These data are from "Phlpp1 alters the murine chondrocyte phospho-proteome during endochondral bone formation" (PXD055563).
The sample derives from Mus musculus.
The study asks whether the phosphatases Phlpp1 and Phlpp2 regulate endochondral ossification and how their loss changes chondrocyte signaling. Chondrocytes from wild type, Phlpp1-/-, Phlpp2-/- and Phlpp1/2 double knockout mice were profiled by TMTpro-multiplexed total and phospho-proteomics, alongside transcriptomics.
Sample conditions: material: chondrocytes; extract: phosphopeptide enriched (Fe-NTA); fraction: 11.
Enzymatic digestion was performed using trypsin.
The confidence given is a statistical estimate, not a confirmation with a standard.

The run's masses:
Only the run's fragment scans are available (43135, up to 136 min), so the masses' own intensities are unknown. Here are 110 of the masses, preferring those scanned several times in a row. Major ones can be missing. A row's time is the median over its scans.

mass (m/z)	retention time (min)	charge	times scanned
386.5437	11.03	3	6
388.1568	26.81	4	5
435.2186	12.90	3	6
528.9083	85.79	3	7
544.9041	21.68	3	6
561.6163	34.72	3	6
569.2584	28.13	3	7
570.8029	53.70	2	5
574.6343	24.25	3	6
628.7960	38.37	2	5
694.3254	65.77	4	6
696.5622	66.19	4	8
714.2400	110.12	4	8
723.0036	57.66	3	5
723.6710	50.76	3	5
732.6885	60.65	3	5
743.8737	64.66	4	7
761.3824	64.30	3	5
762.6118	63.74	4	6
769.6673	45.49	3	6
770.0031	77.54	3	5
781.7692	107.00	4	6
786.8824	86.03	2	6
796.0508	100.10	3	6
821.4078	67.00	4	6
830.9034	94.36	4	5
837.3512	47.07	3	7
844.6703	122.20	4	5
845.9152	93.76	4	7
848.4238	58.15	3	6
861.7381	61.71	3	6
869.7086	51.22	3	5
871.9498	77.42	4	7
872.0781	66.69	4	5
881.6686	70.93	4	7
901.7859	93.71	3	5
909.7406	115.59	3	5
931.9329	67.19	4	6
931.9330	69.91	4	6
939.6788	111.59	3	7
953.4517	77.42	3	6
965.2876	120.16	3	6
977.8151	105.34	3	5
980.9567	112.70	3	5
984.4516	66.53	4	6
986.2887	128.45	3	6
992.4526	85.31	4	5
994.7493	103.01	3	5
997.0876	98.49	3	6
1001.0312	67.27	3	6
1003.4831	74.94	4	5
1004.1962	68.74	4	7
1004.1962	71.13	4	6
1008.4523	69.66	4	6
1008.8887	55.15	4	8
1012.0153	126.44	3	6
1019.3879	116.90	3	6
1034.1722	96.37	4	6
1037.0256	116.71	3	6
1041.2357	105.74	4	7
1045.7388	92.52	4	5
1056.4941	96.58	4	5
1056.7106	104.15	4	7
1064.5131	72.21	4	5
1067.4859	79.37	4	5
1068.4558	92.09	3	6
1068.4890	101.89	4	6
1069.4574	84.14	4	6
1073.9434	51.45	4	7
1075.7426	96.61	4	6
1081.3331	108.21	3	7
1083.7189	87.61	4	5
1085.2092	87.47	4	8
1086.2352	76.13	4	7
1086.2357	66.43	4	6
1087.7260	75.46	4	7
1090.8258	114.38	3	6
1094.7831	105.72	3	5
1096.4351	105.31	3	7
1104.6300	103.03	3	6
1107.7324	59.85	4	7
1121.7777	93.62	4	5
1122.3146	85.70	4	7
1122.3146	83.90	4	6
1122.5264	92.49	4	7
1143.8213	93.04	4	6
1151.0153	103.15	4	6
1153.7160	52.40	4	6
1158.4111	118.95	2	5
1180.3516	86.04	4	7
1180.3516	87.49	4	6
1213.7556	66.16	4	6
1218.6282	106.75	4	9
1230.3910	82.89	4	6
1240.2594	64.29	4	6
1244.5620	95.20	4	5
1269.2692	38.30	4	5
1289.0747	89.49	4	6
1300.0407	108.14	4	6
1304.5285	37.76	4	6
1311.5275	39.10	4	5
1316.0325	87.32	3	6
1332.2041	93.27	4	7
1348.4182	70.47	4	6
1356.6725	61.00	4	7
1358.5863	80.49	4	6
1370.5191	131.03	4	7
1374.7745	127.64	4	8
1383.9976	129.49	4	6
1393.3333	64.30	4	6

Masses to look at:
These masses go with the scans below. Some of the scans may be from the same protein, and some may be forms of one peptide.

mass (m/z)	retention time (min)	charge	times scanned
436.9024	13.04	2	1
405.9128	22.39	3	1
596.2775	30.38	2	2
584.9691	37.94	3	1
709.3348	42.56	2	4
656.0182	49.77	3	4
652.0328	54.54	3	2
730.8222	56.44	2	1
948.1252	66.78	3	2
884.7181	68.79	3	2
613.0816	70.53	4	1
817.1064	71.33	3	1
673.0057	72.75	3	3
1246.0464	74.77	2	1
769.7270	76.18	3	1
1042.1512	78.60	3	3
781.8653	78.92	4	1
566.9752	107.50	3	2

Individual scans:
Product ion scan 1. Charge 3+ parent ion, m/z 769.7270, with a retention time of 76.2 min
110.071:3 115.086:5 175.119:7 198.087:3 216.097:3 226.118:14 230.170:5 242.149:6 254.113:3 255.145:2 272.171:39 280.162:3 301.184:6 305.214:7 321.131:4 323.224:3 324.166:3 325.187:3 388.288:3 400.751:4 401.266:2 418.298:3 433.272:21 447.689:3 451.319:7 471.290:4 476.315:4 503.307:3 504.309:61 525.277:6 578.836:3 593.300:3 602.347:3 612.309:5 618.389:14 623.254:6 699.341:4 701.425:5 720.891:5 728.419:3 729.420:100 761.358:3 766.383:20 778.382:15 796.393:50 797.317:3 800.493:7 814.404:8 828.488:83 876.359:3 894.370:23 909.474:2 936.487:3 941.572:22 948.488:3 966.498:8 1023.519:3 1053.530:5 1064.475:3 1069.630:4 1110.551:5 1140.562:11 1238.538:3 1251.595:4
Assignment: (tmtpro)-QAPQVLQSSGLPSSPSS(ph)PR
Estimated confidence: 95%
Also possible: none in contention
Protein: Transcription factor HIVEP2 (Hivep2, Q3UHF7)
Assignments:
110.071 3 unknown
115.086 5 unknown
175.119 7 y1
198.087 3 internal-QS-H2O
216.097 3 internal-QS
226.118 14 internal-PQ
230.170 5 unknown
242.149 6 internal-LQ
254.113 3 unknown
255.145 2 y2-NH3
272.171 39 y2
280.162 3 unknown
301.184 6 unknown
305.214 7 tag ion
321.131 4 unknown
323.224 3 unknown
324.166 3 unknown
325.187 3 internal-PQV
388.288 3 unknown
400.751 4 unknown
401.266 2 unknown
418.298 3 unknown
433.272 21 b1
447.689 3 y8++
451.319 7 unknown
471.290 4 unknown
476.315 4 a2
503.307 3 unknown
504.309 61 b2
525.277 6 y5-H3PO4
578.836 3 unknown
593.300 3 unknown
602.347 3 unknown
612.309 5 y6-H3PO4
618.389 14 unknown
623.254 6 y5
699.341 4 y7-H3PO4
701.425 5 a4
720.891 5 unknown
728.419 3 unknown
729.420 100 b4
761.358 3 unknown
766.383 20 unknown
778.382 15 unknown
796.393 50 y8-H3PO4
797.317 3 y7
800.493 7 a5
814.404 8 unknown
828.488 83 b5
876.359 3 y8-H2O
894.370 23 y8
909.474 2 y9-H3PO4
936.487 3 unknown
941.572 22 b6
948.488 3 unknown
966.498 8 y10-H3PO4
1023.519 3 unknown
1053.530 5 y11-H3PO4
1064.475 3 y10
1069.630 4 b7
1110.551 5 unknown
1140.562 11 y12-H3PO4
1238.538 3 y12
1251.595 4 unknown

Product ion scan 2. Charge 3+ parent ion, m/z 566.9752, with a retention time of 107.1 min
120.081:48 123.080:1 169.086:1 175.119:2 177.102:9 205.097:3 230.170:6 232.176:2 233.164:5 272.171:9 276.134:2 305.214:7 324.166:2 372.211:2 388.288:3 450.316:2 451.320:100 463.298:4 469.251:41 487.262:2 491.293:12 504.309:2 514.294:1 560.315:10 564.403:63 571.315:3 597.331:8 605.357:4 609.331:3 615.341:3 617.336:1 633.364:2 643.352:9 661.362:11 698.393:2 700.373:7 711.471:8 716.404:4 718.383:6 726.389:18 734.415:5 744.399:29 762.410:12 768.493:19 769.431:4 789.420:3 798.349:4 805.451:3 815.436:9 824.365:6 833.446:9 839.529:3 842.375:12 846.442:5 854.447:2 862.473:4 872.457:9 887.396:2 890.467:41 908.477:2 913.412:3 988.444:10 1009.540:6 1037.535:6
Assignment: (tmtpro)-WS(ph)TTAGFLK(tmtpro)
Estimated confidence: 90%
Also possible: (tmtpro)-WST(ph)TAGFLK(tmtpro) (5%)
Too few site-determining ions to place the modification firmly.
Protein: Partitioning defective 3 homolog (Pard3, Q99NH2)
Assignments, taking the likeliest candidate:
120.081 48 imm. F
123.080 1 unknown
169.086 1 unknown
175.119 2 unknown
177.102 9 internal-GF-CO
205.097 3 internal-GF
230.170 6 unknown
232.176 2 unknown
233.164 5 unknown
272.171 9 unknown
276.134 2 internal-AGF
305.214 7 tag ion
324.166 2 unknown
372.211 2 unknown
388.288 3 unknown
450.316 2 unknown
451.320 100 y1
463.298 4 a1
469.251 41 unknown
487.262 2 unknown
491.293 12 b1
504.309 2 unknown
514.294 1 unknown
560.315 10 b2-H3PO4
564.403 63 y2
571.315 3 unknown
597.331 8 unknown
605.357 4 unknown
609.331 3 unknown
615.341 3 unknown
617.336 1 unknown
633.364 2 unknown
643.352 9 unknown
661.362 11 b3-H3PO4
698.393 2 unknown
700.373 7 unknown
711.471 8 y3
716.404 4 unknown
718.383 6 unknown
726.389 18 unknown
734.415 5 unknown
744.399 29 unknown
762.410 12 b4-H3PO4
768.493 19 y4
769.431 4 unknown
789.420 3 unknown
798.349 4 unknown
805.451 3 unknown
815.436 9 unknown
824.365 6 unknown
833.446 9 b5-H3PO4
839.529 3 y5
842.375 12 b4-H2O
846.442 5 unknown
854.447 2 unknown
862.473 4 unknown
872.457 9 unknown
887.396 2 unknown
890.467 41 b6-H3PO4
908.477 2 unknown
913.412 3 b5-H2O
988.444 10 b6
1009.540 6 unknown
1037.535 6 b7-H3PO4

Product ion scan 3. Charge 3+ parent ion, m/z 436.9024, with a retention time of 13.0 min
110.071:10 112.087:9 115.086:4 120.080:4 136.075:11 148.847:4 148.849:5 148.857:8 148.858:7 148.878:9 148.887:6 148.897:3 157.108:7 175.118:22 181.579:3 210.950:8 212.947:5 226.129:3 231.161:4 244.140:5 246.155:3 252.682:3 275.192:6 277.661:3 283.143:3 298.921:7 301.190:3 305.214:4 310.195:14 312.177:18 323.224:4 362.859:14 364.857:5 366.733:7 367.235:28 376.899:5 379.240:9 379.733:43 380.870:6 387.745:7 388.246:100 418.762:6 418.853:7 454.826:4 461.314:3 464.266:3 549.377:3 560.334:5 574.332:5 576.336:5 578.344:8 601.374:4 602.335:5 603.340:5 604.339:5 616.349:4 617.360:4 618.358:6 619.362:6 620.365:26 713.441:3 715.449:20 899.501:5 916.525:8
Assignment: unassigned

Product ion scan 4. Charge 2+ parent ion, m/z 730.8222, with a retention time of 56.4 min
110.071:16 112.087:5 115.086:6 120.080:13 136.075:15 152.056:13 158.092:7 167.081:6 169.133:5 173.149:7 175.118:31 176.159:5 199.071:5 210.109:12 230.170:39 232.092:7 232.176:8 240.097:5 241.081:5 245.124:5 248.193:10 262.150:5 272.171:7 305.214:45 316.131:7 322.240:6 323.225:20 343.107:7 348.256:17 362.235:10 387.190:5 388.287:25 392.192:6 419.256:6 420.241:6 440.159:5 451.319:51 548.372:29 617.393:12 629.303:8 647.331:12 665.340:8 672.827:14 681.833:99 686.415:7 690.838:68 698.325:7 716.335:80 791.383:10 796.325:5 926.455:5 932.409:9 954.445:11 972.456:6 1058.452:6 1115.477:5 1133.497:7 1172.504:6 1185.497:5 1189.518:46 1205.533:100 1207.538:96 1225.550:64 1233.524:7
Assignment: (tmtpro)-GS(ph)TDSGYFSR
Estimated confidence: 95%
Also possible: none in contention
Protein: Transcription factor HIVEP2 (Hivep2, Q3UHF7) (or a close relative)
Assignments:
110.071 16 unknown
112.087 5 imm. R-NH3
115.086 6 unknown
120.080 13 imm. F
136.075 15 imm. Y
152.056 13 unknown
158.092 7 y1-NH3
167.081 6 unknown
169.133 5 unknown
173.149 7 unknown
175.118 31 y1
176.159 5 unknown
199.071 5 unknown
210.109 12 unknown
230.170 39 unknown
232.092 7 unknown
232.176 8 unknown
240.097 5 unknown
241.081 5 unknown
245.124 5 y2-NH3
248.193 10 unknown
262.150 5 y2
272.171 7 unknown
305.214 45 tag ion
316.131 7 unknown
322.240 6 unknown
323.225 20 unknown
343.107 7 unknown
348.256 17 unknown
362.235 10 b1
387.190 5 unknown
388.287 25 unknown
392.192 6 y3-NH3
419.256 6 unknown
420.241 6 unknown
440.159 5 unknown
451.319 51 unknown
548.372 29 unknown
617.393 12 unknown
629.303 8 y5
647.331 12 b4-H3PO4
665.340 8 unknown
672.827 14 unknown
681.833 99 parent-H3PO4++
686.415 7 unknown
690.838 68 unknown
698.325 7 y6-H2O
716.335 80 y6
791.383 10 b6-H3PO4
796.325 5 unknown
926.455 5 unknown
932.409 9 y8
954.445 11 b7-H3PO4
972.456 6 unknown
1058.452 6 unknown
1115.477 5 unknown
1133.497 7 unknown
1172.504 6 unknown
1185.497 5 unknown
1189.518 46 unknown
1205.533 100 unknown
1207.538 96 unknown
1225.550 64 unknown
1233.524 7 unknown

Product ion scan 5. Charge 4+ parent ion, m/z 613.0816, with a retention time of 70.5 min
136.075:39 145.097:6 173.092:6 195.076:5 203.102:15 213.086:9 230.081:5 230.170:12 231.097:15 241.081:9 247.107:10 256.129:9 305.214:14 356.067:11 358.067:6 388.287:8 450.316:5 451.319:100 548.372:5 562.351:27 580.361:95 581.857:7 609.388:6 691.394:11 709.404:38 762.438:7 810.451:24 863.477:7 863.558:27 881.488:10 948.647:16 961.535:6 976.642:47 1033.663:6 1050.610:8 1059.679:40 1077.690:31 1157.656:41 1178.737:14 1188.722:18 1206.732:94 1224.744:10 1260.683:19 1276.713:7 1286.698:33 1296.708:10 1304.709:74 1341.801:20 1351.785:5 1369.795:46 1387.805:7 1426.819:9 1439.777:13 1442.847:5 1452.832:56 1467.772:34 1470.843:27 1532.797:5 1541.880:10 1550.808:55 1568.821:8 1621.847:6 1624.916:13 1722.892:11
Assignment: (tmtpro)-K(tmtpro)GS(ph)ITEYTATEEK(tmtpro)
Estimated confidence: 99%
Also possible: none in contention
Protein: BCL2/adenovirus E1B 19 kDa protein-interacting protein 2 (Bnip2, O54940)
Assignments:
136.075 39 imm. Y
145.097 6 internal-TA-CO
173.092 6 internal-TA
195.076 5 unknown
203.102 15 internal-TE-CO
213.086 9 internal-TE-H2O
230.081 5 unknown
230.170 12 unknown
231.097 15 internal-TE
241.081 9 unknown
247.107 10 unknown
256.129 9 unknown
305.214 14 tag ion
356.067 11 unknown
358.067 6 unknown
388.287 8 unknown
450.316 5 unknown
451.319 100 y1
548.372 5 unknown
562.351 27 y2-H2O
580.361 95 y2
581.857 7 unknown
609.388 6 unknown
691.394 11 y3-H2O
709.404 38 y3
762.438 7 unknown
810.451 24 y4
863.477 7 y5-H2O
863.558 27 b3-H3PO4
881.488 10 y5
948.647 16 unknown
961.535 6 b3
976.642 47 b4-H3PO4
1033.663 6 unknown
1050.610 8 unknown
1059.679 40 unknown
1077.690 31 b5-H3PO4
1157.656 41 b5-H2O
1178.737 14 unknown
1188.722 18 unknown
1206.732 94 b6-H3PO4
1224.744 10 unknown
1260.683 19 unknown
1276.713 7 a6
1286.698 33 b6-H2O
1296.708 10 unknown
1304.709 74 b6
1341.801 20 unknown
1351.785 5 unknown
1369.795 46 b7-H3PO4
1387.805 7 unknown
1426.819 9 unknown
1439.777 13 a7
1442.847 5 unknown
1452.832 56 unknown
1467.772 34 b7
1470.843 27 b8-H3PO4
1532.797 5 unknown
1541.880 10 b9-H3PO4
1550.808 55 b8-H2O
1568.821 8 b8
1621.847 6 b9-H2O
1624.916 13 unknown
1722.892 11 b10-H2O

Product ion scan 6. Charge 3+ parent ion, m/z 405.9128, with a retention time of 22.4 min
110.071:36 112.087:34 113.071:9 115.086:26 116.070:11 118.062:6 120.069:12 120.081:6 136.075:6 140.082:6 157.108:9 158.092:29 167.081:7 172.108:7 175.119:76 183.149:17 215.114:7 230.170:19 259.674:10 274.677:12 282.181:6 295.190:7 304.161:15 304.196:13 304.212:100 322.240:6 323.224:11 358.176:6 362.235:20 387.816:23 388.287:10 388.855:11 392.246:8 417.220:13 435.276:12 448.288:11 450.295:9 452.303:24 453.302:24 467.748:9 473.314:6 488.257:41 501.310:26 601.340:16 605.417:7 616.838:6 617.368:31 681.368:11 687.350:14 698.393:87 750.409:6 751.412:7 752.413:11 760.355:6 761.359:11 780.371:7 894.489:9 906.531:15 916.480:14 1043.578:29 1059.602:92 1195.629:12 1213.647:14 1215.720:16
Assignment: (tmtpro)-GRPIAGQGR
Estimated confidence: 99%
Also possible: none in contention
Protein: Copper chaperone for superoxide dismutase (Ccs, Q9WU84)
Assignments:
110.071 36 unknown
112.087 34 imm. R-NH3
113.071 9 unknown
115.086 26 unknown
116.070 11 unknown
118.062 6 unknown
120.069 12 unknown
120.081 6 unknown
136.075 6 unknown
140.082 6 unknown
157.108 9 y1-H2O
158.092 29 y1-NH3
167.081 7 unknown
172.108 7 unknown
175.119 76 y1
183.149 17 unknown
215.114 7 y2-NH3
230.170 19 unknown
259.674 10 b2++
274.677 12 unknown
282.181 6 internal-PIA
295.190 7 unknown
304.161 15 unknown
304.196 13 unknown
304.212 100 unknown
322.240 6 unknown
323.224 11 unknown
358.176 6 unknown
362.235 20 b1
387.816 23 unknown
388.287 10 unknown
388.855 11 unknown
392.246 8 unknown
417.220 13 y4
435.276 12 unknown
448.288 11 unknown
450.295 9 unknown
452.303 24 unknown
453.302 24 unknown
467.748 9 unknown
473.314 6 unknown
488.257 41 y5
501.310 26 b2-NH3
601.340 16 y6
605.417 7 unknown
616.838 6 unknown
617.368 31 unknown
681.368 11 y7-NH3
687.350 14 unknown
698.393 87 y7
750.409 6 unknown
751.412 7 unknown
752.413 11 unknown
760.355 6 unknown
761.359 11 unknown
780.371 7 unknown
894.489 9 unknown
906.531 15 unknown
916.480 14 unknown
1043.578 29 unknown
1059.602 92 unknown
1195.629 12 unknown
1213.647 14 unknown
1215.720 16 parent

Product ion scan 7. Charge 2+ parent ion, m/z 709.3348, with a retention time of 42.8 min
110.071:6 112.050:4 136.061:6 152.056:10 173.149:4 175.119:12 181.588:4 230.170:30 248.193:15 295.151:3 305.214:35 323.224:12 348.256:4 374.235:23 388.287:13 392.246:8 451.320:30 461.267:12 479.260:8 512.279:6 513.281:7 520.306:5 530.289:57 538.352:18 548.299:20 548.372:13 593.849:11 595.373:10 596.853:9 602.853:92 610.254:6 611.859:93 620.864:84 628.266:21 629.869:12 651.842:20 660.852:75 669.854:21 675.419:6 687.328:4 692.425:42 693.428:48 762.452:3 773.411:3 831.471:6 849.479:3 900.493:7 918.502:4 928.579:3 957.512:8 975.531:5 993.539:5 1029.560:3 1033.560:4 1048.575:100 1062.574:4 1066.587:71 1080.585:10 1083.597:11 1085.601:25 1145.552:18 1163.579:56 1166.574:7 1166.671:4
Assignment: (tmtpro)-SS(ph)S(ph)PGSK(tmtpro)
Estimated confidence: 85%
Also possible: (tmtpro)-S(ph)SS(ph)PGSK(tmtpro) (5%)
Too few site-determining ions to place the modification firmly.
Protein: Probable ATP-dependent RNA helicase DDX46 (Ddx46, Q569Z5)
Assignments, taking the likeliest candidate:
110.071 6 unknown
112.050 4 unknown
136.061 6 unknown
152.056 10 unknown
173.149 4 unknown
175.119 12 unknown
181.588 4 unknown
230.170 30 unknown
248.193 15 unknown
295.151 3 unknown
305.214 35 tag ion
323.224 12 unknown
348.256 4 unknown
374.235 23 unknown
388.287 13 unknown
392.246 8 b1
451.320 30 y1
461.267 12 b2-H3PO4
479.260 8 unknown
512.279 6 unknown
513.281 7 unknown
520.306 5 unknown
530.289 57 unknown
538.352 18 y2
548.299 20 unknown
548.372 13 unknown
593.849 11 unknown
595.373 10 y3
596.853 9 unknown
602.853 92 unknown
610.254 6 unknown
611.859 93 unknown
620.864 84 unknown
628.266 21 b3-H3PO4
629.869 12 unknown
651.842 20 unknown
660.852 75 unknown
669.854 21 unknown
675.419 6 unknown
687.328 4 unknown
692.425 42 y4
693.428 48 unknown
762.452 3 unknown
773.411 3 unknown
831.471 6 unknown
849.479 3 unknown
900.493 7 unknown
918.502 4 unknown
928.579 3 unknown
957.512 8 unknown
975.531 5 unknown
993.539 5 unknown
1029.560 3 unknown
1033.560 4 unknown
1048.575 100 unknown
1062.574 4 unknown
1066.587 71 unknown
1080.585 10 unknown
1083.597 11 unknown
1085.601 25 unknown
1145.552 18 unknown
1163.579 56 unknown
1166.574 7 unknown
1166.671 4 unknown

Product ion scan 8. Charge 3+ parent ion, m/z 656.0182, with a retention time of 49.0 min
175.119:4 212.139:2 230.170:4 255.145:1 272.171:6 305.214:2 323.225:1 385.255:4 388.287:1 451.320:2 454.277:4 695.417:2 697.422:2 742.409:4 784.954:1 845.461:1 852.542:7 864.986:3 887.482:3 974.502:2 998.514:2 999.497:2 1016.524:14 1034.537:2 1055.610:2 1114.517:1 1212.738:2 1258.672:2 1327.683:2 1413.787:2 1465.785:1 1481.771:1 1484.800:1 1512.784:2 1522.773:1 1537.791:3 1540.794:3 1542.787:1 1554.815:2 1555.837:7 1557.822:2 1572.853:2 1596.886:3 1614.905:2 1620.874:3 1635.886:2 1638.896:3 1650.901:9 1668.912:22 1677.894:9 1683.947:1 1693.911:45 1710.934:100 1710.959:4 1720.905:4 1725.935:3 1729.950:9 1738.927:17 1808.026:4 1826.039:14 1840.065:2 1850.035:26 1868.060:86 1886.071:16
Assignment: (tmtpro)-K(tmtpro)DENYRS(ph)LPR
Estimated confidence: 90%
Also possible: none in contention
Protein: Partitioning defective 3 homolog (Pard3, Q99NH2)
Assignments:
175.119 4 y1
212.139 2 unknown
230.170 4 unknown
255.145 1 y2-NH3
272.171 6 y2
305.214 2 tag ion
323.225 1 unknown
385.255 4 y3
388.287 1 unknown
451.320 2 unknown
454.277 4 y4-H3PO4
695.417 2 unknown
697.422 2 unknown
742.409 4 b7-H3PO4++
784.954 1 unknown
845.461 1 unknown
852.542 7 b2
864.986 3 unknown
887.482 3 y7-H3PO4
974.502 2 unknown
998.514 2 unknown
999.497 2 unknown
1016.524 14 y8-H3PO4
1034.537 2 unknown
1055.610 2 unknown
1114.517 1 unknown
1212.738 2 unknown
1258.672 2 unknown
1327.683 2 unknown
1413.787 2 unknown
1465.785 1 unknown
1481.771 1 unknown
1484.800 1 unknown
1512.784 2 unknown
1522.773 1 unknown
1537.791 3 unknown
1540.794 3 unknown
1542.787 1 unknown
1554.815 2 unknown
1555.837 7 unknown
1557.822 2 unknown
1572.853 2 unknown
1596.886 3 b8-H3PO4
1614.905 2 unknown
1620.874 3 unknown
1635.886 2 unknown
1638.896 3 unknown
1650.901 9 unknown
1668.912 22 unknown
1677.894 9 unknown
1683.947 1 unknown
1693.911 45 unknown
1710.934 100 unknown
1710.959 4 unknown
1720.905 4 unknown
1725.935 3 unknown
1729.950 9 unknown
1738.927 17 unknown
1808.026 4 unknown
1826.039 14 unknown
1840.065 2 unknown
1850.035 26 unknown
1868.060 86 unknown
1886.071 16 unknown

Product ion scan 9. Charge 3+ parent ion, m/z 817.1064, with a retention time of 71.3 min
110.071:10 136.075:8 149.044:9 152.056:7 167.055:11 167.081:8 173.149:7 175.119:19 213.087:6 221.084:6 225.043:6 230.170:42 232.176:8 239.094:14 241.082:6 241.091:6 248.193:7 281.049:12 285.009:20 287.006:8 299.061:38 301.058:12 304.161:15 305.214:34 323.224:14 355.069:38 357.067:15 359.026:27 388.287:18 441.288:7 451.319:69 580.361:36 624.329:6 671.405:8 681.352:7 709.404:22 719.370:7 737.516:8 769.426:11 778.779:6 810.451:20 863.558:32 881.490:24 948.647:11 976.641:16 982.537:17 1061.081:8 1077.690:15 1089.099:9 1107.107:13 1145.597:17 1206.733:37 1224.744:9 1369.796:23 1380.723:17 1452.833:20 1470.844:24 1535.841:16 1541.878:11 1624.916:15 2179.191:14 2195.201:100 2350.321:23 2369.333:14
Same neutral mass as scan 5, in a different charge state. A modification may sit on another residue here, which would move the fragments between the two sites. Shared peaks include scan 5's y1, y2, y3, y4 and y5.
Assignment: (tmtpro)-K(tmtpro)GSIT(ph)EYTATEEK(tmtpro)
Estimated confidence: 80%
Also possible: (tmtpro)-K(tmtpro)GS(ph)ITEYTATEEK(tmtpro) (15%)
Too few site-determining ions to place the modification firmly.
Protein: BCL2/adenovirus E1B 19 kDa protein-interacting protein 2 (Bnip2, O54940)
Assignments, taking the likeliest candidate:
110.071 10 unknown
136.075 8 imm. Y
149.044 9 unknown
152.056 7 unknown
167.055 11 unknown
167.081 8 unknown
173.149 7 unknown
175.119 19 unknown
213.087 6 unknown
221.084 6 unknown
225.043 6 unknown
230.170 42 unknown
232.176 8 unknown
239.094 14 unknown
241.082 6 unknown
241.091 6 unknown
248.193 7 unknown
281.049 12 unknown
285.009 20 unknown
287.006 8 unknown
299.061 38 unknown
301.058 12 unknown
304.161 15 unknown
305.214 34 tag ion
323.224 14 unknown
355.069 38 unknown
357.067 15 unknown
359.026 27 unknown
388.287 18 unknown
441.288 7 b3++
451.319 69 y1
580.361 36 y2
624.329 6 unknown
671.405 8 unknown
681.352 7 unknown
709.404 22 y3
719.370 7 unknown
737.516 8 b1
769.426 11 unknown
778.779 6 unknown
810.451 20 y4
863.558 32 b3-H2O
881.490 24 y5
948.647 11 unknown
976.641 16 b4-H2O
982.537 17 y6
1061.081 8 unknown
1077.690 15 b5-H3PO4
1089.099 9 unknown
1107.107 13 unknown
1145.597 17 y7
1206.733 37 b6-H3PO4
1224.744 9 unknown
1369.796 23 b7-H3PO4
1380.723 17 unknown
1452.833 20 unknown
1470.844 24 b8-H3PO4
1535.841 16 unknown
1541.878 11 b9-H3PO4
1624.916 15 unknown
2179.191 14 unknown
2195.201 100 unknown
2350.321 23 unknown
2369.333 14 unknown

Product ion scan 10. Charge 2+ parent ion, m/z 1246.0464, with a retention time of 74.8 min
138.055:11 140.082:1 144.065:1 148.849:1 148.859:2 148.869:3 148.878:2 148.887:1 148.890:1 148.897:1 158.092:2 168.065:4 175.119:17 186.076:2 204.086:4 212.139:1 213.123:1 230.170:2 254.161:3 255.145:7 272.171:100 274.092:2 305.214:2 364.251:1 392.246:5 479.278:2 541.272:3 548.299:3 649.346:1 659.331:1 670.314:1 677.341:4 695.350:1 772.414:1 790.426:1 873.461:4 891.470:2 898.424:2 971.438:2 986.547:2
Assignment: (tmtpro)-SSS(ph)EITLSEC(cam)DVEEPGDPR
Estimated confidence: 80%
Also possible: (tmtpro)-SSSEIT(ph)LSEC(cam)DVEEPGDPR (10%)
Too few site-determining ions to place the modification firmly.
Protein: Signal-induced proliferation-associated 1-like protein 3 (Sipa1l3, G3X9J0)
Assignments, taking the likeliest candidate:
138.055 11 unknown
140.082 1 unknown
144.065 1 unknown
148.849 1 unknown
148.859 2 unknown
148.869 3 unknown
148.878 2 unknown
148.887 1 unknown
148.890 1 unknown
148.897 1 unknown
158.092 2 y1-NH3
168.065 4 unknown
175.119 17 y1
186.076 2 unknown
204.086 4 unknown
212.139 1 unknown
213.123 1 unknown
230.170 2 unknown
254.161 3 y2-H2O
255.145 7 y2-NH3
272.171 100 y2
274.092 2 unknown
305.214 2 tag ion
364.251 1 a1
392.246 5 b1
479.278 2 b2
541.272 3 y5
548.299 3 b3-H3PO4
649.346 1 unknown
659.331 1 unknown
670.314 1 y6
677.341 4 b4-H3PO4
695.350 1 unknown
772.414 1 unknown
790.426 1 b5-H3PO4
873.461 4 unknown
891.470 2 b6-H3PO4
898.424 2 y8
971.438 2 b6-H2O
986.547 2 unknown

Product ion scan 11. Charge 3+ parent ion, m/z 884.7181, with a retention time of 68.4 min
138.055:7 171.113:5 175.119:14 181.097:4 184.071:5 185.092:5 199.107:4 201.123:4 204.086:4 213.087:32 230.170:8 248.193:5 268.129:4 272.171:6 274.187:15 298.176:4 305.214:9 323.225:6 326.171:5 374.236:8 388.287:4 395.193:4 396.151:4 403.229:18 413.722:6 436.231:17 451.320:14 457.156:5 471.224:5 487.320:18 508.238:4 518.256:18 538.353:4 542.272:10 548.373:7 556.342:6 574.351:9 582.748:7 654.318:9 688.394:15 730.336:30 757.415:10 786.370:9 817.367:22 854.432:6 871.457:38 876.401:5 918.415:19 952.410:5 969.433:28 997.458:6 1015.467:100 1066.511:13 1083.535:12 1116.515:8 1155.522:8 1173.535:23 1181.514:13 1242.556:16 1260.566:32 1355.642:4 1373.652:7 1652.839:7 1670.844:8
Assignment: (tmtpro)-S(ph)LSNS(ph)NPDISGTPTSPDDEVR
Estimated confidence: 98%
Also possible: none in contention
Protein: Dedicator of cytokinesis protein 7 (Dock7, Q8R1A4)
Assignments:
138.055 7 unknown
171.113 5 internal-TP-CO
175.119 14 y1
181.097 4 internal-TP-H2O
184.071 5 unknown
185.092 5 internal-SP
199.107 4 internal-TP
201.123 4 internal-LS
204.086 4 unknown
213.087 32 internal-PD
230.170 8 unknown
248.193 5 unknown
268.129 4 unknown
272.171 6 unknown
274.187 15 y2
298.176 4 unknown
305.214 9 tag ion
323.225 6 unknown
326.171 5 internal-PDI
374.236 8 unknown
388.287 4 unknown
395.193 4 unknown
396.151 4 unknown
403.229 18 y3
413.722 6 unknown
436.231 17 unknown
451.320 14 unknown
457.156 5 internal-PDDE
471.224 5 unknown
487.320 18 b2-H3PO4
508.238 4 y9++
518.256 18 y4
538.353 4 unknown
542.272 10 unknown
548.373 7 unknown
556.342 6 unknown
574.351 9 b3-H3PO4
582.748 7 unknown
654.318 9 b3-H2O
688.394 15 b4-H3PO4
730.336 30 y6
757.415 10 unknown
786.370 9 b4
817.367 22 y7
854.432 6 unknown
871.457 38 unknown
876.401 5 unknown
918.415 19 y8
952.410 5 unknown
969.433 28 b6-H3PO4
997.458 6 y9-H2O
1015.467 100 y9
1066.511 13 unknown
1083.535 12 unknown
1116.515 8 y10
1155.522 8 y11-H2O
1173.535 23 y11
1181.514 13 b8-H3PO4
1242.556 16 y12-H2O
1260.566 32 y12
1355.642 4 y13-H2O
1373.652 7 y13
1652.839 7 unknown
1670.844 8 unknown

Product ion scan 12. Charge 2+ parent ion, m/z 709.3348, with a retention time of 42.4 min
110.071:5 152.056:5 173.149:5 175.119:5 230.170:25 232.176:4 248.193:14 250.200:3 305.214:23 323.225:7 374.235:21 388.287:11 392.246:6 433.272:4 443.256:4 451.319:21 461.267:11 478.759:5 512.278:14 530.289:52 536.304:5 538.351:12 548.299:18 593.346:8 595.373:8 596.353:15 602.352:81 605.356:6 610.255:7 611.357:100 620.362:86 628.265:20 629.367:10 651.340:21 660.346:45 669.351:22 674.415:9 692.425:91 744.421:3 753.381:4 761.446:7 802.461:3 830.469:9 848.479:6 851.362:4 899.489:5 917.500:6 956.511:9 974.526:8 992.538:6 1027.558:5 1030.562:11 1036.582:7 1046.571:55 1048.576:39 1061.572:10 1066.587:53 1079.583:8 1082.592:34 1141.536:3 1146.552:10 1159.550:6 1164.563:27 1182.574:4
Same precursor as scan 7 and at about the same time. A modification may sit on another residue here, which would move the fragments between the two sites. Recurring here: that scan's y1, y2, y3 and y4.
Assignment: (tmtpro)-S(ph)SS(ph)PGSK(tmtpro)
Estimated confidence: 60%
Also possible: (tmtpro)-SS(ph)S(ph)PGSK(tmtpro) (40%)
Too few site-determining ions to place the modification firmly.
Protein: Probable ATP-dependent RNA helicase DDX46 (Ddx46, Q569Z5)
Assignments, taking the likeliest candidate:
110.071 5 unknown
152.056 5 unknown
173.149 5 unknown
175.119 5 unknown
230.170 25 unknown
232.176 4 unknown
248.193 14 unknown
250.200 3 unknown
305.214 23 tag ion
323.225 7 unknown
374.235 21 unknown
388.287 11 unknown
392.246 6 unknown
433.272 4 unknown
443.256 4 unknown
451.319 21 y1
461.267 11 b2-H3PO4
478.759 5 unknown
512.278 14 unknown
530.289 52 unknown
536.304 5 unknown
538.351 12 y2
548.299 18 unknown
593.346 8 unknown
595.373 8 y3
596.353 15 unknown
602.352 81 unknown
605.356 6 unknown
610.255 7 unknown
611.357 100 unknown
620.362 86 unknown
628.265 20 b3-H3PO4
629.367 10 unknown
651.340 21 unknown
660.346 45 parent-H3PO4++
669.351 22 unknown
674.415 9 y4-H2O
692.425 91 y4
744.421 3 unknown
753.381 4 unknown
761.446 7 y5-H3PO4
802.461 3 unknown
830.469 9 unknown
848.479 6 y6-H3PO4
851.362 4 unknown
899.489 5 unknown
917.500 6 unknown
956.511 9 unknown
974.526 8 unknown
992.538 6 unknown
1027.558 5 unknown
1030.562 11 unknown
1036.582 7 unknown
1046.571 55 unknown
1048.576 39 unknown
1061.572 10 unknown
1066.587 53 unknown
1079.583 8 unknown
1082.592 34 unknown
1141.536 3 unknown
1146.552 10 unknown
1159.550 6 unknown
1164.563 27 unknown
1182.574 4 unknown

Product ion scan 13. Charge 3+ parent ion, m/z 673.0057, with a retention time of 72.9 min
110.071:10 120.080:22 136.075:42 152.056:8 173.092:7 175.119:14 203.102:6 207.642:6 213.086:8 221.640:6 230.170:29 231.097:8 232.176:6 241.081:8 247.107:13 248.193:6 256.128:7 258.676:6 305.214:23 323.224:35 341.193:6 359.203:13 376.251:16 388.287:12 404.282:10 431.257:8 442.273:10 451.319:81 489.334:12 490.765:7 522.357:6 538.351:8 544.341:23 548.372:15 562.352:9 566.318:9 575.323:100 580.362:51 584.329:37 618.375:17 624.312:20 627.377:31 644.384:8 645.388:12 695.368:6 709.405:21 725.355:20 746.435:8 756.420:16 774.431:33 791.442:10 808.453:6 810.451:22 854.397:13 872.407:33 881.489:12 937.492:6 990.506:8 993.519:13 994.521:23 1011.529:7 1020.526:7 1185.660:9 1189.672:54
Compared with scan 5, the neutral mass is about 432.30 Da lighter. Shared peaks include scan 5's y1, y2, y3, y4 and y5. Moved by the same mass: that scan's b6 to 872.407 (b5 here).
Assignment: (tmtpro)-GS(ph)ITEYTATEEK(tmtpro)
Estimated confidence: 99%
Also possible: none in contention
Protein: BCL2/adenovirus E1B 19 kDa protein-interacting protein 2 (Bnip2, O54940)
Assignments:
110.071 10 unknown
120.080 22 unknown
136.075 42 imm. Y
152.056 8 unknown
173.092 7 unknown
175.119 14 unknown
203.102 6 unknown
207.642 6 unknown
213.086 8 unknown
221.640 6 unknown
230.170 29 unknown
231.097 8 unknown
232.176 6 unknown
241.081 8 unknown
247.107 13 unknown
248.193 6 unknown
256.128 7 unknown
258.676 6 unknown
305.214 23 tag ion
323.224 35 unknown
341.193 6 unknown
359.203 13 unknown
376.251 16 unknown
388.287 12 unknown
404.282 10 unknown
431.257 8 b2-H3PO4
442.273 10 unknown
451.319 81 y1
489.334 12 unknown
490.765 7 unknown
522.357 6 unknown
538.351 8 unknown
544.341 23 b3-H3PO4
548.372 15 unknown
562.352 9 y2-H2O
566.318 9 unknown
575.323 100 unknown
580.362 51 y2
584.329 37 unknown
618.375 17 unknown
624.312 20 b3-H2O
627.377 31 unknown
644.384 8 unknown
645.388 12 b4-H3PO4
695.368 6 unknown
709.405 21 y3
725.355 20 b4-H2O
746.435 8 unknown
756.420 16 unknown
774.431 33 b5-H3PO4
791.442 10 unknown
808.453 6 unknown
810.451 22 y4
854.397 13 b5-H2O
872.407 33 b5
881.489 12 y5
937.492 6 b6-H3PO4
990.506 8 unknown
993.519 13 unknown
994.521 23 unknown
1011.529 7 unknown
1020.526 7 unknown
1185.660 9 unknown
1189.672 54 unknown

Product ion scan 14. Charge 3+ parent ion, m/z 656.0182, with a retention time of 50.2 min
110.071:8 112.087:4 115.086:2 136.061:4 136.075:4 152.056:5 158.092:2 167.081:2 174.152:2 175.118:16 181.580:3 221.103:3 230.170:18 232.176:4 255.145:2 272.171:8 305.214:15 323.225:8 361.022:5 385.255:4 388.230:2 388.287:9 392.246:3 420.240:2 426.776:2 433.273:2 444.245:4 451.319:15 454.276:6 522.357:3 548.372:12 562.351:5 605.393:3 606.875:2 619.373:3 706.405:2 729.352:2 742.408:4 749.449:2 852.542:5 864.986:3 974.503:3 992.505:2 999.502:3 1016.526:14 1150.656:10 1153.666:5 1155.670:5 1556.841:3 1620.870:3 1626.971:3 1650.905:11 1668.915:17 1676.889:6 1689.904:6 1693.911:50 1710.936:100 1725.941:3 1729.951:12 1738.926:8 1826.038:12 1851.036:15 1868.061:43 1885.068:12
The same precursor as scan 8. Recurring here: that scan's b2, y1, y2 and y3.
Assignment: (tmtpro)-K(tmtpro)DENYRS(ph)LPR
Estimated confidence: 90%
Also possible: none in contention
Protein: Partitioning defective 3 homolog (Pard3, Q99NH2)
Assignments:
110.071 8 unknown
112.087 4 imm. R-NH3
115.086 2 unknown
136.061 4 unknown
136.075 4 imm. Y
152.056 5 unknown
158.092 2 y1-NH3
167.081 2 unknown
174.152 2 unknown
175.118 16 y1
181.580 3 unknown
221.103 3 unknown
230.170 18 unknown
232.176 4 unknown
255.145 2 y2-NH3
272.171 8 y2
305.214 15 tag ion
323.225 8 unknown
361.022 5 unknown
385.255 4 y3
388.230 2 unknown
388.287 9 unknown
392.246 3 unknown
420.240 2 unknown
426.776 2 b2++
433.273 2 unknown
444.245 4 y7-H3PO4++
451.319 15 unknown
454.276 6 y4-H3PO4
522.357 3 unknown
548.372 12 unknown
562.351 5 unknown
605.393 3 unknown
606.875 2 unknown
619.373 3 unknown
706.405 2 unknown
729.352 2 unknown
742.408 4 b7-H3PO4++
749.449 2 unknown
852.542 5 b2
864.986 3 unknown
974.503 3 unknown
992.505 2 unknown
999.502 3 unknown
1016.526 14 y8-H3PO4
1150.656 10 unknown
1153.666 5 unknown
1155.670 5 unknown
1556.841 3 unknown
1620.870 3 unknown
1626.971 3 unknown
1650.905 11 unknown
1668.915 17 unknown
1676.889 6 unknown
1689.904 6 unknown
1693.911 50 unknown
1710.936 100 unknown
1725.941 3 unknown
1729.951 12 unknown
1738.926 8 unknown
1826.038 12 unknown
1851.036 15 unknown
1868.061 43 unknown
1885.068 12 unknown

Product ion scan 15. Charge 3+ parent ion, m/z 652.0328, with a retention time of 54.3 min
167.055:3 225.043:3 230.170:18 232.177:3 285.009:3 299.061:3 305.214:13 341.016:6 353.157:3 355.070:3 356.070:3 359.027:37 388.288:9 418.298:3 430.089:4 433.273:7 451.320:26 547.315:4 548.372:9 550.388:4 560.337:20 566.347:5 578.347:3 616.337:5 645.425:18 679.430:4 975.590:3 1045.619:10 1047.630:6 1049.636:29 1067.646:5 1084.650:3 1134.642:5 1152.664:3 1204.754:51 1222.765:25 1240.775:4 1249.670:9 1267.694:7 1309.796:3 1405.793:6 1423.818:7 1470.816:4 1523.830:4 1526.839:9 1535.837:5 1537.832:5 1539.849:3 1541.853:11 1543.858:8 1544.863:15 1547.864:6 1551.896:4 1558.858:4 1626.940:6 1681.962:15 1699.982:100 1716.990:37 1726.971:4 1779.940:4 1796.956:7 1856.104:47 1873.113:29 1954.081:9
Assignment: (tmtpro)-QNS(ph)EK(tmtpro)LDK(tmtpro)
Estimated confidence: 90%
Also possible: none in contention
Protein: Dedicator of cytokinesis protein 7 (Dock7, Q8R1A4)
Assignments:
167.055 3 unknown
225.043 3 unknown
230.170 18 unknown
232.177 3 unknown
285.009 3 unknown
299.061 3 unknown
305.214 13 tag ion
341.016 6 unknown
353.157 3 unknown
355.070 3 unknown
356.070 3 unknown
359.027 37 unknown
388.288 9 unknown
418.298 3 unknown
430.089 4 unknown
433.273 7 b1
451.320 26 y1
547.315 4 b2
548.372 9 unknown
550.388 4 unknown
560.337 20 unknown
566.347 5 y2
578.347 3 unknown
616.337 5 b3-H3PO4
645.425 18 unknown
679.430 4 y3
975.590 3 unknown
1045.619 10 unknown
1047.630 6 unknown
1049.636 29 unknown
1067.646 5 unknown
1084.650 3 unknown
1134.642 5 unknown
1152.664 3 unknown
1204.754 51 unknown
1222.765 25 y5-H2O
1240.775 4 y5
1249.670 9 unknown
1267.694 7 unknown
1309.796 3 y6-H3PO4
1405.793 6 b7-H3PO4
1423.818 7 unknown
1470.816 4 unknown
1523.830 4 unknown
1526.839 9 unknown
1535.837 5 unknown
1537.832 5 unknown
1539.849 3 unknown
1541.853 11 unknown
1543.858 8 unknown
1544.863 15 unknown
1547.864 6 unknown
1551.896 4 unknown
1558.858 4 unknown
1626.940 6 unknown
1681.962 15 unknown
1699.982 100 unknown
1716.990 37 unknown
1726.971 4 unknown
1779.940 4 unknown
1796.956 7 unknown
1856.104 47 unknown
1873.113 29 unknown
1954.081 9 parent

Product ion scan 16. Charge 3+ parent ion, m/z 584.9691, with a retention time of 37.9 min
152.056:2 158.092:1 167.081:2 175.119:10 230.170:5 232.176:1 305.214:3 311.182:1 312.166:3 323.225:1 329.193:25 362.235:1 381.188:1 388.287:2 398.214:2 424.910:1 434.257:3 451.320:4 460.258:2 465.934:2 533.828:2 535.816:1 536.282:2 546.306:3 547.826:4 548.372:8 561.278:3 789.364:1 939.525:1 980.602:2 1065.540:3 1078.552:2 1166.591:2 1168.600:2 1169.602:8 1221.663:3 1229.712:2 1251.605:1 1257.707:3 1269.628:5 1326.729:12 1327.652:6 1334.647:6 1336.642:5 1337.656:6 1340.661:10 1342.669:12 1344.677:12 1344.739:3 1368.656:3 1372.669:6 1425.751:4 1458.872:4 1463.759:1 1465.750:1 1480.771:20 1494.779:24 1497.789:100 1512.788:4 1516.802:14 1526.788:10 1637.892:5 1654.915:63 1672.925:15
Assignment: (tmtpro)-EK(tmtpro)NNYS(ph)PGR
Estimated confidence: 99%
Also possible: none in contention
Protein: Partitioning defective 3 homolog (Pard3, Q99NH2)
Assignments:
152.056 2 unknown
158.092 1 y1-NH3
167.081 2 unknown
175.119 10 y1
230.170 5 unknown
232.176 1 unknown
305.214 3 tag ion
311.182 1 y3-H2O
312.166 3 y3-NH3
323.225 1 unknown
329.193 25 y3
362.235 1 unknown
381.188 1 unknown
388.287 2 unknown
398.214 2 y4-H3PO4
424.910 1 unknown
434.257 3 b1
451.320 4 unknown
460.258 2 unknown
465.934 2 unknown
533.828 2 unknown
535.816 1 unknown
536.282 2 unknown
546.306 3 unknown
547.826 4 b4++
548.372 8 unknown
561.278 3 y5-H3PO4
789.364 1 y7-H3PO4
939.525 1 unknown
980.602 2 b3
1065.540 3 unknown
1078.552 2 unknown
1166.591 2 unknown
1168.600 2 unknown
1169.602 8 unknown
1221.663 3 y8-H3PO4
1229.712 2 a5
1251.605 1 unknown
1257.707 3 b5
1269.628 5 unknown
1326.729 12 b6-H3PO4
1327.652 6 unknown
1334.647 6 unknown
1336.642 5 unknown
1337.656 6 unknown
1340.661 10 unknown
1342.669 12 unknown
1344.677 12 unknown
1344.739 3 unknown
1368.656 3 unknown
1372.669 6 unknown
1425.751 4 unknown
1458.872 4 unknown
1463.759 1 unknown
1465.750 1 unknown
1480.771 20 unknown
1494.779 24 unknown
1497.789 100 unknown
1512.788 4 unknown
1516.802 14 unknown
1526.788 10 unknown
1637.892 5 unknown
1654.915 63 unknown
1672.925 15 unknown

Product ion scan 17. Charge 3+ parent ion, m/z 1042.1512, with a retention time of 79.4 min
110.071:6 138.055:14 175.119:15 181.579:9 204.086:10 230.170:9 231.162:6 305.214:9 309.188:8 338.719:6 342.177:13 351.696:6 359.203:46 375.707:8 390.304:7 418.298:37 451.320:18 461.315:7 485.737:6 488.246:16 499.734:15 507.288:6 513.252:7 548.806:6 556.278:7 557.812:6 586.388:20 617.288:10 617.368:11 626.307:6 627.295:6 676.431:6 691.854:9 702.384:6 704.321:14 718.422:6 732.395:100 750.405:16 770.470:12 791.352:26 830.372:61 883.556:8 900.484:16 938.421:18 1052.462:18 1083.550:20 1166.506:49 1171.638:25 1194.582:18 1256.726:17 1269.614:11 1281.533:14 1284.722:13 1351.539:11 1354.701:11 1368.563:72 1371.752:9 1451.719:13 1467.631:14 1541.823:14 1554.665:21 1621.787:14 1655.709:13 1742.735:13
Assignment: (tmtpro)-RSS(ph)DPALTGLSTSVSDNNFSSEEPSR
Estimated confidence: 50%
Also possible: (tmtpro)-RS(ph)SDPALTGLSTSVSDNNFSSEEPSR (50%)
Too few site-determining ions to place the modification firmly.
Protein: Partitioning defective 3 homolog (Pard3, Q99NH2)
Assignments, taking the likeliest candidate:
110.071 6 unknown
138.055 14 unknown
175.119 15 y1
181.579 9 unknown
204.086 10 unknown
230.170 9 unknown
231.162 6 b1++
305.214 9 tag ion
309.188 8 b3-H3PO4++
338.719 6 unknown
342.177 13 y3-NH3
351.696 6 unknown
359.203 46 y3
375.707 8 unknown
390.304 7 unknown
418.298 37 unknown
451.320 18 unknown
461.315 7 b1
485.737 6 unknown
488.246 16 y4
499.734 15 b6++
507.288 6 b7-H3PO4++
513.252 7 unknown
548.806 6 unknown
556.278 7 b7++
557.812 6 b8-H3PO4++
586.388 20 unknown
617.288 10 y5
617.368 11 b3-H3PO4
626.307 6 b9-H2O++
627.295 6 unknown
676.431 6 unknown
691.854 9 b10++
702.384 6 unknown
704.321 14 y6
718.422 6 unknown
732.395 100 b4-H3PO4
750.405 16 unknown
770.470 12 unknown
791.352 26 y7
830.372 61 b4
883.556 8 unknown
900.484 16 b6-H3PO4
938.421 18 y8
1052.462 18 y9
1083.550 20 unknown
1166.506 49 y10
1171.638 25 b9-H3PO4
1194.582 18 b8-H2O
1256.726 17 unknown
1269.614 11 b9
1281.533 14 y11
1284.722 13 b10-H3PO4
1351.539 11 y12-NH3
1354.701 11 unknown
1368.563 72 y12
1371.752 9 b11-H3PO4
1451.719 13 b11-H2O
1467.631 14 y13
1541.823 14 unknown
1554.665 21 y14
1621.787 14 unknown
1655.709 13 y15
1742.735 13 y16

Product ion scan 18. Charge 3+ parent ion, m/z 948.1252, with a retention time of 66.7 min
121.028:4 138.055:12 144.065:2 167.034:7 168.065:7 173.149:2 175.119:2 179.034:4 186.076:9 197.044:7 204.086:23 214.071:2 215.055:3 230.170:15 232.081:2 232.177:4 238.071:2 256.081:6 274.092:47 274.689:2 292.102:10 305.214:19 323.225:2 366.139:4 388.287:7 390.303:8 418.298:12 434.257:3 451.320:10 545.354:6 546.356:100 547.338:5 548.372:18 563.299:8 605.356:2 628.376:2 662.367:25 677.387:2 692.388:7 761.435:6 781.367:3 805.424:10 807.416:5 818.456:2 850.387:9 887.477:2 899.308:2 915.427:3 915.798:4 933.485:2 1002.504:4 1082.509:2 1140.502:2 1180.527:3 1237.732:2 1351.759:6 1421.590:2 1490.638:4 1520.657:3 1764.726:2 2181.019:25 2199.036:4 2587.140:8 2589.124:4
Assignment: not identified

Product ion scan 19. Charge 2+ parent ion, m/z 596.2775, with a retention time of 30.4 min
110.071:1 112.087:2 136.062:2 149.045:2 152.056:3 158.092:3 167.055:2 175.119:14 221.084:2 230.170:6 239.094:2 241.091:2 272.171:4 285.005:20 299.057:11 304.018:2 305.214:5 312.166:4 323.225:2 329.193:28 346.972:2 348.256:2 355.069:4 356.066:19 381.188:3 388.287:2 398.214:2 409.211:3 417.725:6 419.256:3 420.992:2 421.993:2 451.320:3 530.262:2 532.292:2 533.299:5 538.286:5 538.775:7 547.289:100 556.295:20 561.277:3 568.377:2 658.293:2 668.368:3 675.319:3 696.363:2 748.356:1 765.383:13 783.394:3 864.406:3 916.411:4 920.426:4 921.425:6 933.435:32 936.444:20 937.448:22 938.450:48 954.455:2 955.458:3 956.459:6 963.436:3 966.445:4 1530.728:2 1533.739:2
Against scan 16, the neutral mass is about 561.35 Da lighter. Recurring here: that scan's y1 and y3. Moved by the same mass: that scan's b3 to 419.256 (b1 here), b5 to 696.363 (b3 here).
Assignment: (tmtpro)-NNYS(ph)PGR
Estimated confidence: 99%
Also possible: none in contention
Protein: Partitioning defective 3 homolog (Pard3, Q99NH2)
Assignments:
110.071 1 unknown
112.087 2 imm. R-NH3
136.062 2 unknown
149.045 2 unknown
152.056 3 unknown
158.092 3 y1-NH3
167.055 2 unknown
175.119 14 y1
221.084 2 unknown
230.170 6 unknown
239.094 2 unknown
241.091 2 unknown
272.171 4 unknown
285.005 20 unknown
299.057 11 unknown
304.018 2 unknown
305.214 5 tag ion
312.166 4 y3-NH3
323.225 2 unknown
329.193 28 y3
346.972 2 unknown
348.256 2 unknown
355.069 4 unknown
356.066 19 unknown
381.188 3 unknown
388.287 2 unknown
398.214 2 y4-H3PO4
409.211 3 unknown
417.725 6 unknown
419.256 3 b1
420.992 2 unknown
421.993 2 unknown
451.320 3 unknown
530.262 2 unknown
532.292 2 unknown
533.299 5 b2
538.286 5 unknown
538.775 7 unknown
547.289 100 parent-H3PO4++
556.295 20 unknown
561.277 3 y5-H3PO4
568.377 2 unknown
658.293 2 unknown
668.368 3 a3
675.319 3 y6-H3PO4
696.363 2 b3
748.356 1 unknown
765.383 13 b4-H3PO4
783.394 3 unknown
864.406 3 unknown
916.411 4 unknown
920.426 4 unknown
921.425 6 unknown
933.435 32 unknown
936.444 20 unknown
937.448 22 unknown
938.450 48 unknown
954.455 2 unknown
955.458 3 unknown
956.459 6 unknown
963.436 3 unknown
966.445 4 unknown
1530.728 2 unknown
1533.739 2 unknown

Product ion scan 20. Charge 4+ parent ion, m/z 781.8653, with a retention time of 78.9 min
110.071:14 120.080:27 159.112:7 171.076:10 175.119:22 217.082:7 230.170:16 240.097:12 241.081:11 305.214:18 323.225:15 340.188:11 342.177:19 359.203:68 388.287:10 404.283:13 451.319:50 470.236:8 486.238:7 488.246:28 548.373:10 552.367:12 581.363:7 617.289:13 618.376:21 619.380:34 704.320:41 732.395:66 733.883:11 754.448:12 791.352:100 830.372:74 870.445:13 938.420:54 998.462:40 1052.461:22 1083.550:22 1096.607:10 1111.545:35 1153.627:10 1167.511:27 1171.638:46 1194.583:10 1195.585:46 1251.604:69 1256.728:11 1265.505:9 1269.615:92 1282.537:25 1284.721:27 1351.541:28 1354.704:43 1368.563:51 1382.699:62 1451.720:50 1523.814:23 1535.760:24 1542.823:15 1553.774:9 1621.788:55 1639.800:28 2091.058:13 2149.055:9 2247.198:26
Assignment: (tmtpro)-RS(ph)SDPALTGLSTSVSDNNFSSEEPSR
Estimated confidence: 50%
Also possible: (tmtpro)-RSS(ph)DPALTGLSTSVSDNNFSSEEPSR (50%)
Too few site-determining ions to place the modification firmly.
Protein: Partitioning defective 3 homolog (Pard3, Q99NH2)
Assignments, taking the likeliest candidate:
110.071 14 unknown
120.080 27 imm. F
159.112 7 unknown
171.076 10 unknown
175.119 22 y1
217.082 7 internal-SE
230.170 16 unknown
240.097 12 unknown
241.081 11 unknown
305.214 18 tag ion
323.225 15 unknown
340.188 11 unknown
342.177 19 y3-NH3
359.203 68 y3
388.287 10 unknown
404.283 13 unknown
451.319 50 unknown
470.236 8 y4-H2O
486.238 7 unknown
488.246 28 y4
548.373 10 unknown
552.367 12 unknown
581.363 7 unknown
617.289 13 y5
618.376 21 unknown
619.380 34 unknown
704.320 41 y6
732.395 66 b4-H3PO4
733.883 11 unknown
754.448 12 unknown
791.352 100 y7
830.372 74 b4
870.445 13 unknown
938.420 54 y8
998.462 40 b6
1052.461 22 y9
1083.550 22 a7
1096.607 10 unknown
1111.545 35 b7
1153.627 10 unknown
1167.511 27 unknown
1171.638 46 b9-H3PO4
1194.583 10 b8-H2O
1195.585 46 unknown
1251.604 69 b9-H2O
1256.728 11 unknown
1265.505 9 unknown
1269.615 92 b9
1282.537 25 unknown
1284.721 27 b10-H3PO4
1351.541 28 y12-NH3
1354.704 43 a10
1368.563 51 y12
1382.699 62 b10
1451.720 50 b11-H2O
1523.814 23 unknown
1535.760 24 unknown
1542.823 15 unknown
1553.774 9 unknown
1621.788 55 unknown
1639.800 28 b13-H2O
2091.058 13 unknown
2149.055 9 unknown
2247.198 26 unknown

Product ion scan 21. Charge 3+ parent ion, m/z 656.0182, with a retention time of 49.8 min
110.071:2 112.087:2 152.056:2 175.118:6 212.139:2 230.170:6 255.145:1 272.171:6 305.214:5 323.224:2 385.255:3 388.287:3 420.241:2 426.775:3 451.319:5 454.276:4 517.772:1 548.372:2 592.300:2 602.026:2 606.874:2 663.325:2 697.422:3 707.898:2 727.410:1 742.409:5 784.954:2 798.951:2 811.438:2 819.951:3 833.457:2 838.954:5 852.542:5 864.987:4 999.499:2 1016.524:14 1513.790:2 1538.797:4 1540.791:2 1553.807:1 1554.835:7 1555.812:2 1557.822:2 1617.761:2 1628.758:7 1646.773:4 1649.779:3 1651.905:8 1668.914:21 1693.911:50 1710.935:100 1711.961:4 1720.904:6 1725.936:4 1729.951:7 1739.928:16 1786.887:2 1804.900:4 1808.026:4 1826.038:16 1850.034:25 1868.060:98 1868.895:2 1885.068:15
The same precursor as scan 8. The peaks in common include that scan's b2, y1, y2 and y3.
Assignment: (tmtpro)-K(tmtpro)DENYRS(ph)LPR
Estimated confidence: 90%
Also possible: none in contention
Protein: Partitioning defective 3 homolog (Pard3, Q99NH2)
Assignments:
110.071 2 unknown
112.087 2 imm. R-NH3
152.056 2 unknown
175.118 6 y1
212.139 2 unknown
230.170 6 unknown
255.145 1 y2-NH3
272.171 6 y2
305.214 5 tag ion
323.224 2 unknown
385.255 3 y3
388.287 3 unknown
420.241 2 unknown
426.775 3 b2++
451.319 5 unknown
454.276 4 y4-H3PO4
517.772 1 unknown
548.372 2 unknown
592.300 2 unknown
602.026 2 unknown
606.874 2 unknown
663.325 2 unknown
697.422 3 unknown
707.898 2 b6++
727.410 1 unknown
742.409 5 b7-H3PO4++
784.954 2 unknown
798.951 2 b8-H3PO4++
811.438 2 unknown
819.951 3 unknown
833.457 2 unknown
838.954 5 unknown
852.542 5 b2
864.987 4 unknown
999.499 2 unknown
1016.524 14 y8-H3PO4
1513.790 2 unknown
1538.797 4 unknown
1540.791 2 unknown
1553.807 1 unknown
1554.835 7 unknown
1555.812 2 unknown
1557.822 2 unknown
1617.761 2 unknown
1628.758 7 unknown
1646.773 4 unknown
1649.779 3 unknown
1651.905 8 unknown
1668.914 21 unknown
1693.911 50 unknown
1710.935 100 unknown
1711.961 4 unknown
1720.904 6 unknown
1725.936 4 unknown
1729.951 7 unknown
1739.928 16 unknown
1786.887 2 unknown
1804.900 4 unknown
1808.026 4 unknown
1826.038 16 unknown
1850.034 25 unknown
1868.060 98 unknown
1868.895 2 unknown
1885.068 15 unknown

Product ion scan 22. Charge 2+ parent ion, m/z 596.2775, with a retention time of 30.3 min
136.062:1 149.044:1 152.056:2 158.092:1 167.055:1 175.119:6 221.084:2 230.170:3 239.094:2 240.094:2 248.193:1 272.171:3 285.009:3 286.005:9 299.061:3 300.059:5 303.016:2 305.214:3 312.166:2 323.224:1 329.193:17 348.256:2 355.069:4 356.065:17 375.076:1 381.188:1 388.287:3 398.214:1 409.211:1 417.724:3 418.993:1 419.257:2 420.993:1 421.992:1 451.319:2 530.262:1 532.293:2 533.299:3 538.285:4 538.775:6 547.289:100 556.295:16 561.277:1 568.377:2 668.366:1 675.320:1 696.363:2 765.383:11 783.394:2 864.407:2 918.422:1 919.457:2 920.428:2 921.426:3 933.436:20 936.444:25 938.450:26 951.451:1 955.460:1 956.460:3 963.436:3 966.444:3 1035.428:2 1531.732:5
Same precursor as scan 19 and at about the same time. The peaks in common include scan 19's b1, b2, b3, y1 and y3.
Assignment: (tmtpro)-NNYS(ph)PGR
Estimated confidence: 99%
Also possible: none in contention
Protein: Partitioning defective 3 homolog (Pard3, Q99NH2)
Assignments:
136.062 1 unknown
149.044 1 unknown
152.056 2 unknown
158.092 1 y1-NH3
167.055 1 unknown
175.119 6 y1
221.084 2 unknown
230.170 3 unknown
239.094 2 unknown
240.094 2 unknown
248.193 1 unknown
272.171 3 unknown
285.009 3 unknown
286.005 9 unknown
299.061 3 unknown
300.059 5 unknown
303.016 2 unknown
305.214 3 tag ion
312.166 2 y3-NH3
323.224 1 unknown
329.193 17 y3
348.256 2 unknown
355.069 4 unknown
356.065 17 unknown
375.076 1 unknown
381.188 1 unknown
388.287 3 unknown
398.214 1 y4-H3PO4
409.211 1 unknown
417.724 3 unknown
418.993 1 unknown
419.257 2 b1
420.993 1 unknown
421.992 1 unknown
451.319 2 unknown
530.262 1 unknown
532.293 2 unknown
533.299 3 b2
538.285 4 unknown
538.775 6 unknown
547.289 100 parent-H3PO4++
556.295 16 unknown
561.277 1 y5-H3PO4
568.377 2 unknown
668.366 1 a3
675.320 1 y6-H3PO4
696.363 2 b3
765.383 11 b4-H3PO4
783.394 2 unknown
864.407 2 unknown
918.422 1 unknown
919.457 2 b6-H3PO4
920.428 2 unknown
921.426 3 unknown
933.436 20 unknown
936.444 25 unknown
938.450 26 unknown
951.451 1 unknown
955.460 1 unknown
956.460 3 unknown
963.436 3 unknown
966.444 3 unknown
1035.428 2 unknown
1531.732 5 unknown

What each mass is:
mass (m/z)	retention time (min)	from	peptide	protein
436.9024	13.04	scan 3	unknown	-
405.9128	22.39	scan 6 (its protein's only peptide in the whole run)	(tmtpro)-GRPIAGQGR	Ccs (rests on one peptide)
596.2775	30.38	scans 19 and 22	(tmtpro)-NNYS(ph)PGR	Pard3
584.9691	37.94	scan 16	(tmtpro)-EK(tmtpro)NNYS(ph)PGR	Pard3
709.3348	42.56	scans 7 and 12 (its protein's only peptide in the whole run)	(tmtpro)-SS(ph)S(ph)PGSK(tmtpro) (site uncertain)	Ddx46 (rests on one peptide)
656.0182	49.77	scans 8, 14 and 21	(tmtpro)-K(tmtpro)DENYRS(ph)LPR	Pard3
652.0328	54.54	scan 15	(tmtpro)-QNS(ph)EK(tmtpro)LDK(tmtpro)	Dock7
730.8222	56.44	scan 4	(tmtpro)-GS(ph)TDSGYFSR	Hivep2 (or a close relative)
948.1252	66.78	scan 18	unknown	-
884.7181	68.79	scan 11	(tmtpro)-S(ph)LSNS(ph)NPDISGTPTSPDDEVR	Dock7
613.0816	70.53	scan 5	(tmtpro)-K(tmtpro)GS(ph)ITEYTATEEK(tmtpro)	Bnip2
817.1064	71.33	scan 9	(tmtpro)-K(tmtpro)GSIT(ph)EYTATEEK(tmtpro) (site uncertain)	Bnip2
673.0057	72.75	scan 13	(tmtpro)-GS(ph)ITEYTATEEK(tmtpro)	Bnip2
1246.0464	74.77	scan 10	(tmtpro)-SSS(ph)EITLSEC(cam)DVEEPGDPR (site uncertain)	Sipa1l3
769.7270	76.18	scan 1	(tmtpro)-QAPQVLQSSGLPSSPSS(ph)PR	Hivep2
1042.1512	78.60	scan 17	(tmtpro)-RSS(ph)DPALTGLSTSVSDNNFSSEEPSR (site uncertain)	Pard3
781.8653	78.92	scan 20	(tmtpro)-RS(ph)SDPALTGLSTSVSDNNFSSEEPSR (site uncertain)	Pard3
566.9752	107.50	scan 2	(tmtpro)-WS(ph)TTAGFLK(tmtpro) (site uncertain)	Pard3

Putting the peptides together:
- Scans 1 and 4: 2 peptides of Transcription factor HIVEP2 (Hivep2, Q3UHF7). These scans cover residues 394-403 and 2269-2287 of its 2430 residues. 1 of the peptides could also come from a close relative.
- Scans 2, 8, 14, 16, 17, 19, 20, 21 and 22: 5 peptides of Partitioning defective 3 homolog (Pard3, Q99NH2). These scans cover residues 142-167, 173-181, 195-204 and 373-381 of its 1333 residues.
- Scans 5, 9 and 13: 2 peptides of BCL2/adenovirus E1B 19 kDa protein-interacting protein 2 (Bnip2, O54940). These scans cover residues 112-124 of its 326 residues.
- Scans 11 and 15: 2 peptides of Dedicator of cytokinesis protein 7 (Dock7, Q8R1A4). These scans cover residues 896-916 and 1443-1450 of its 2130 residues.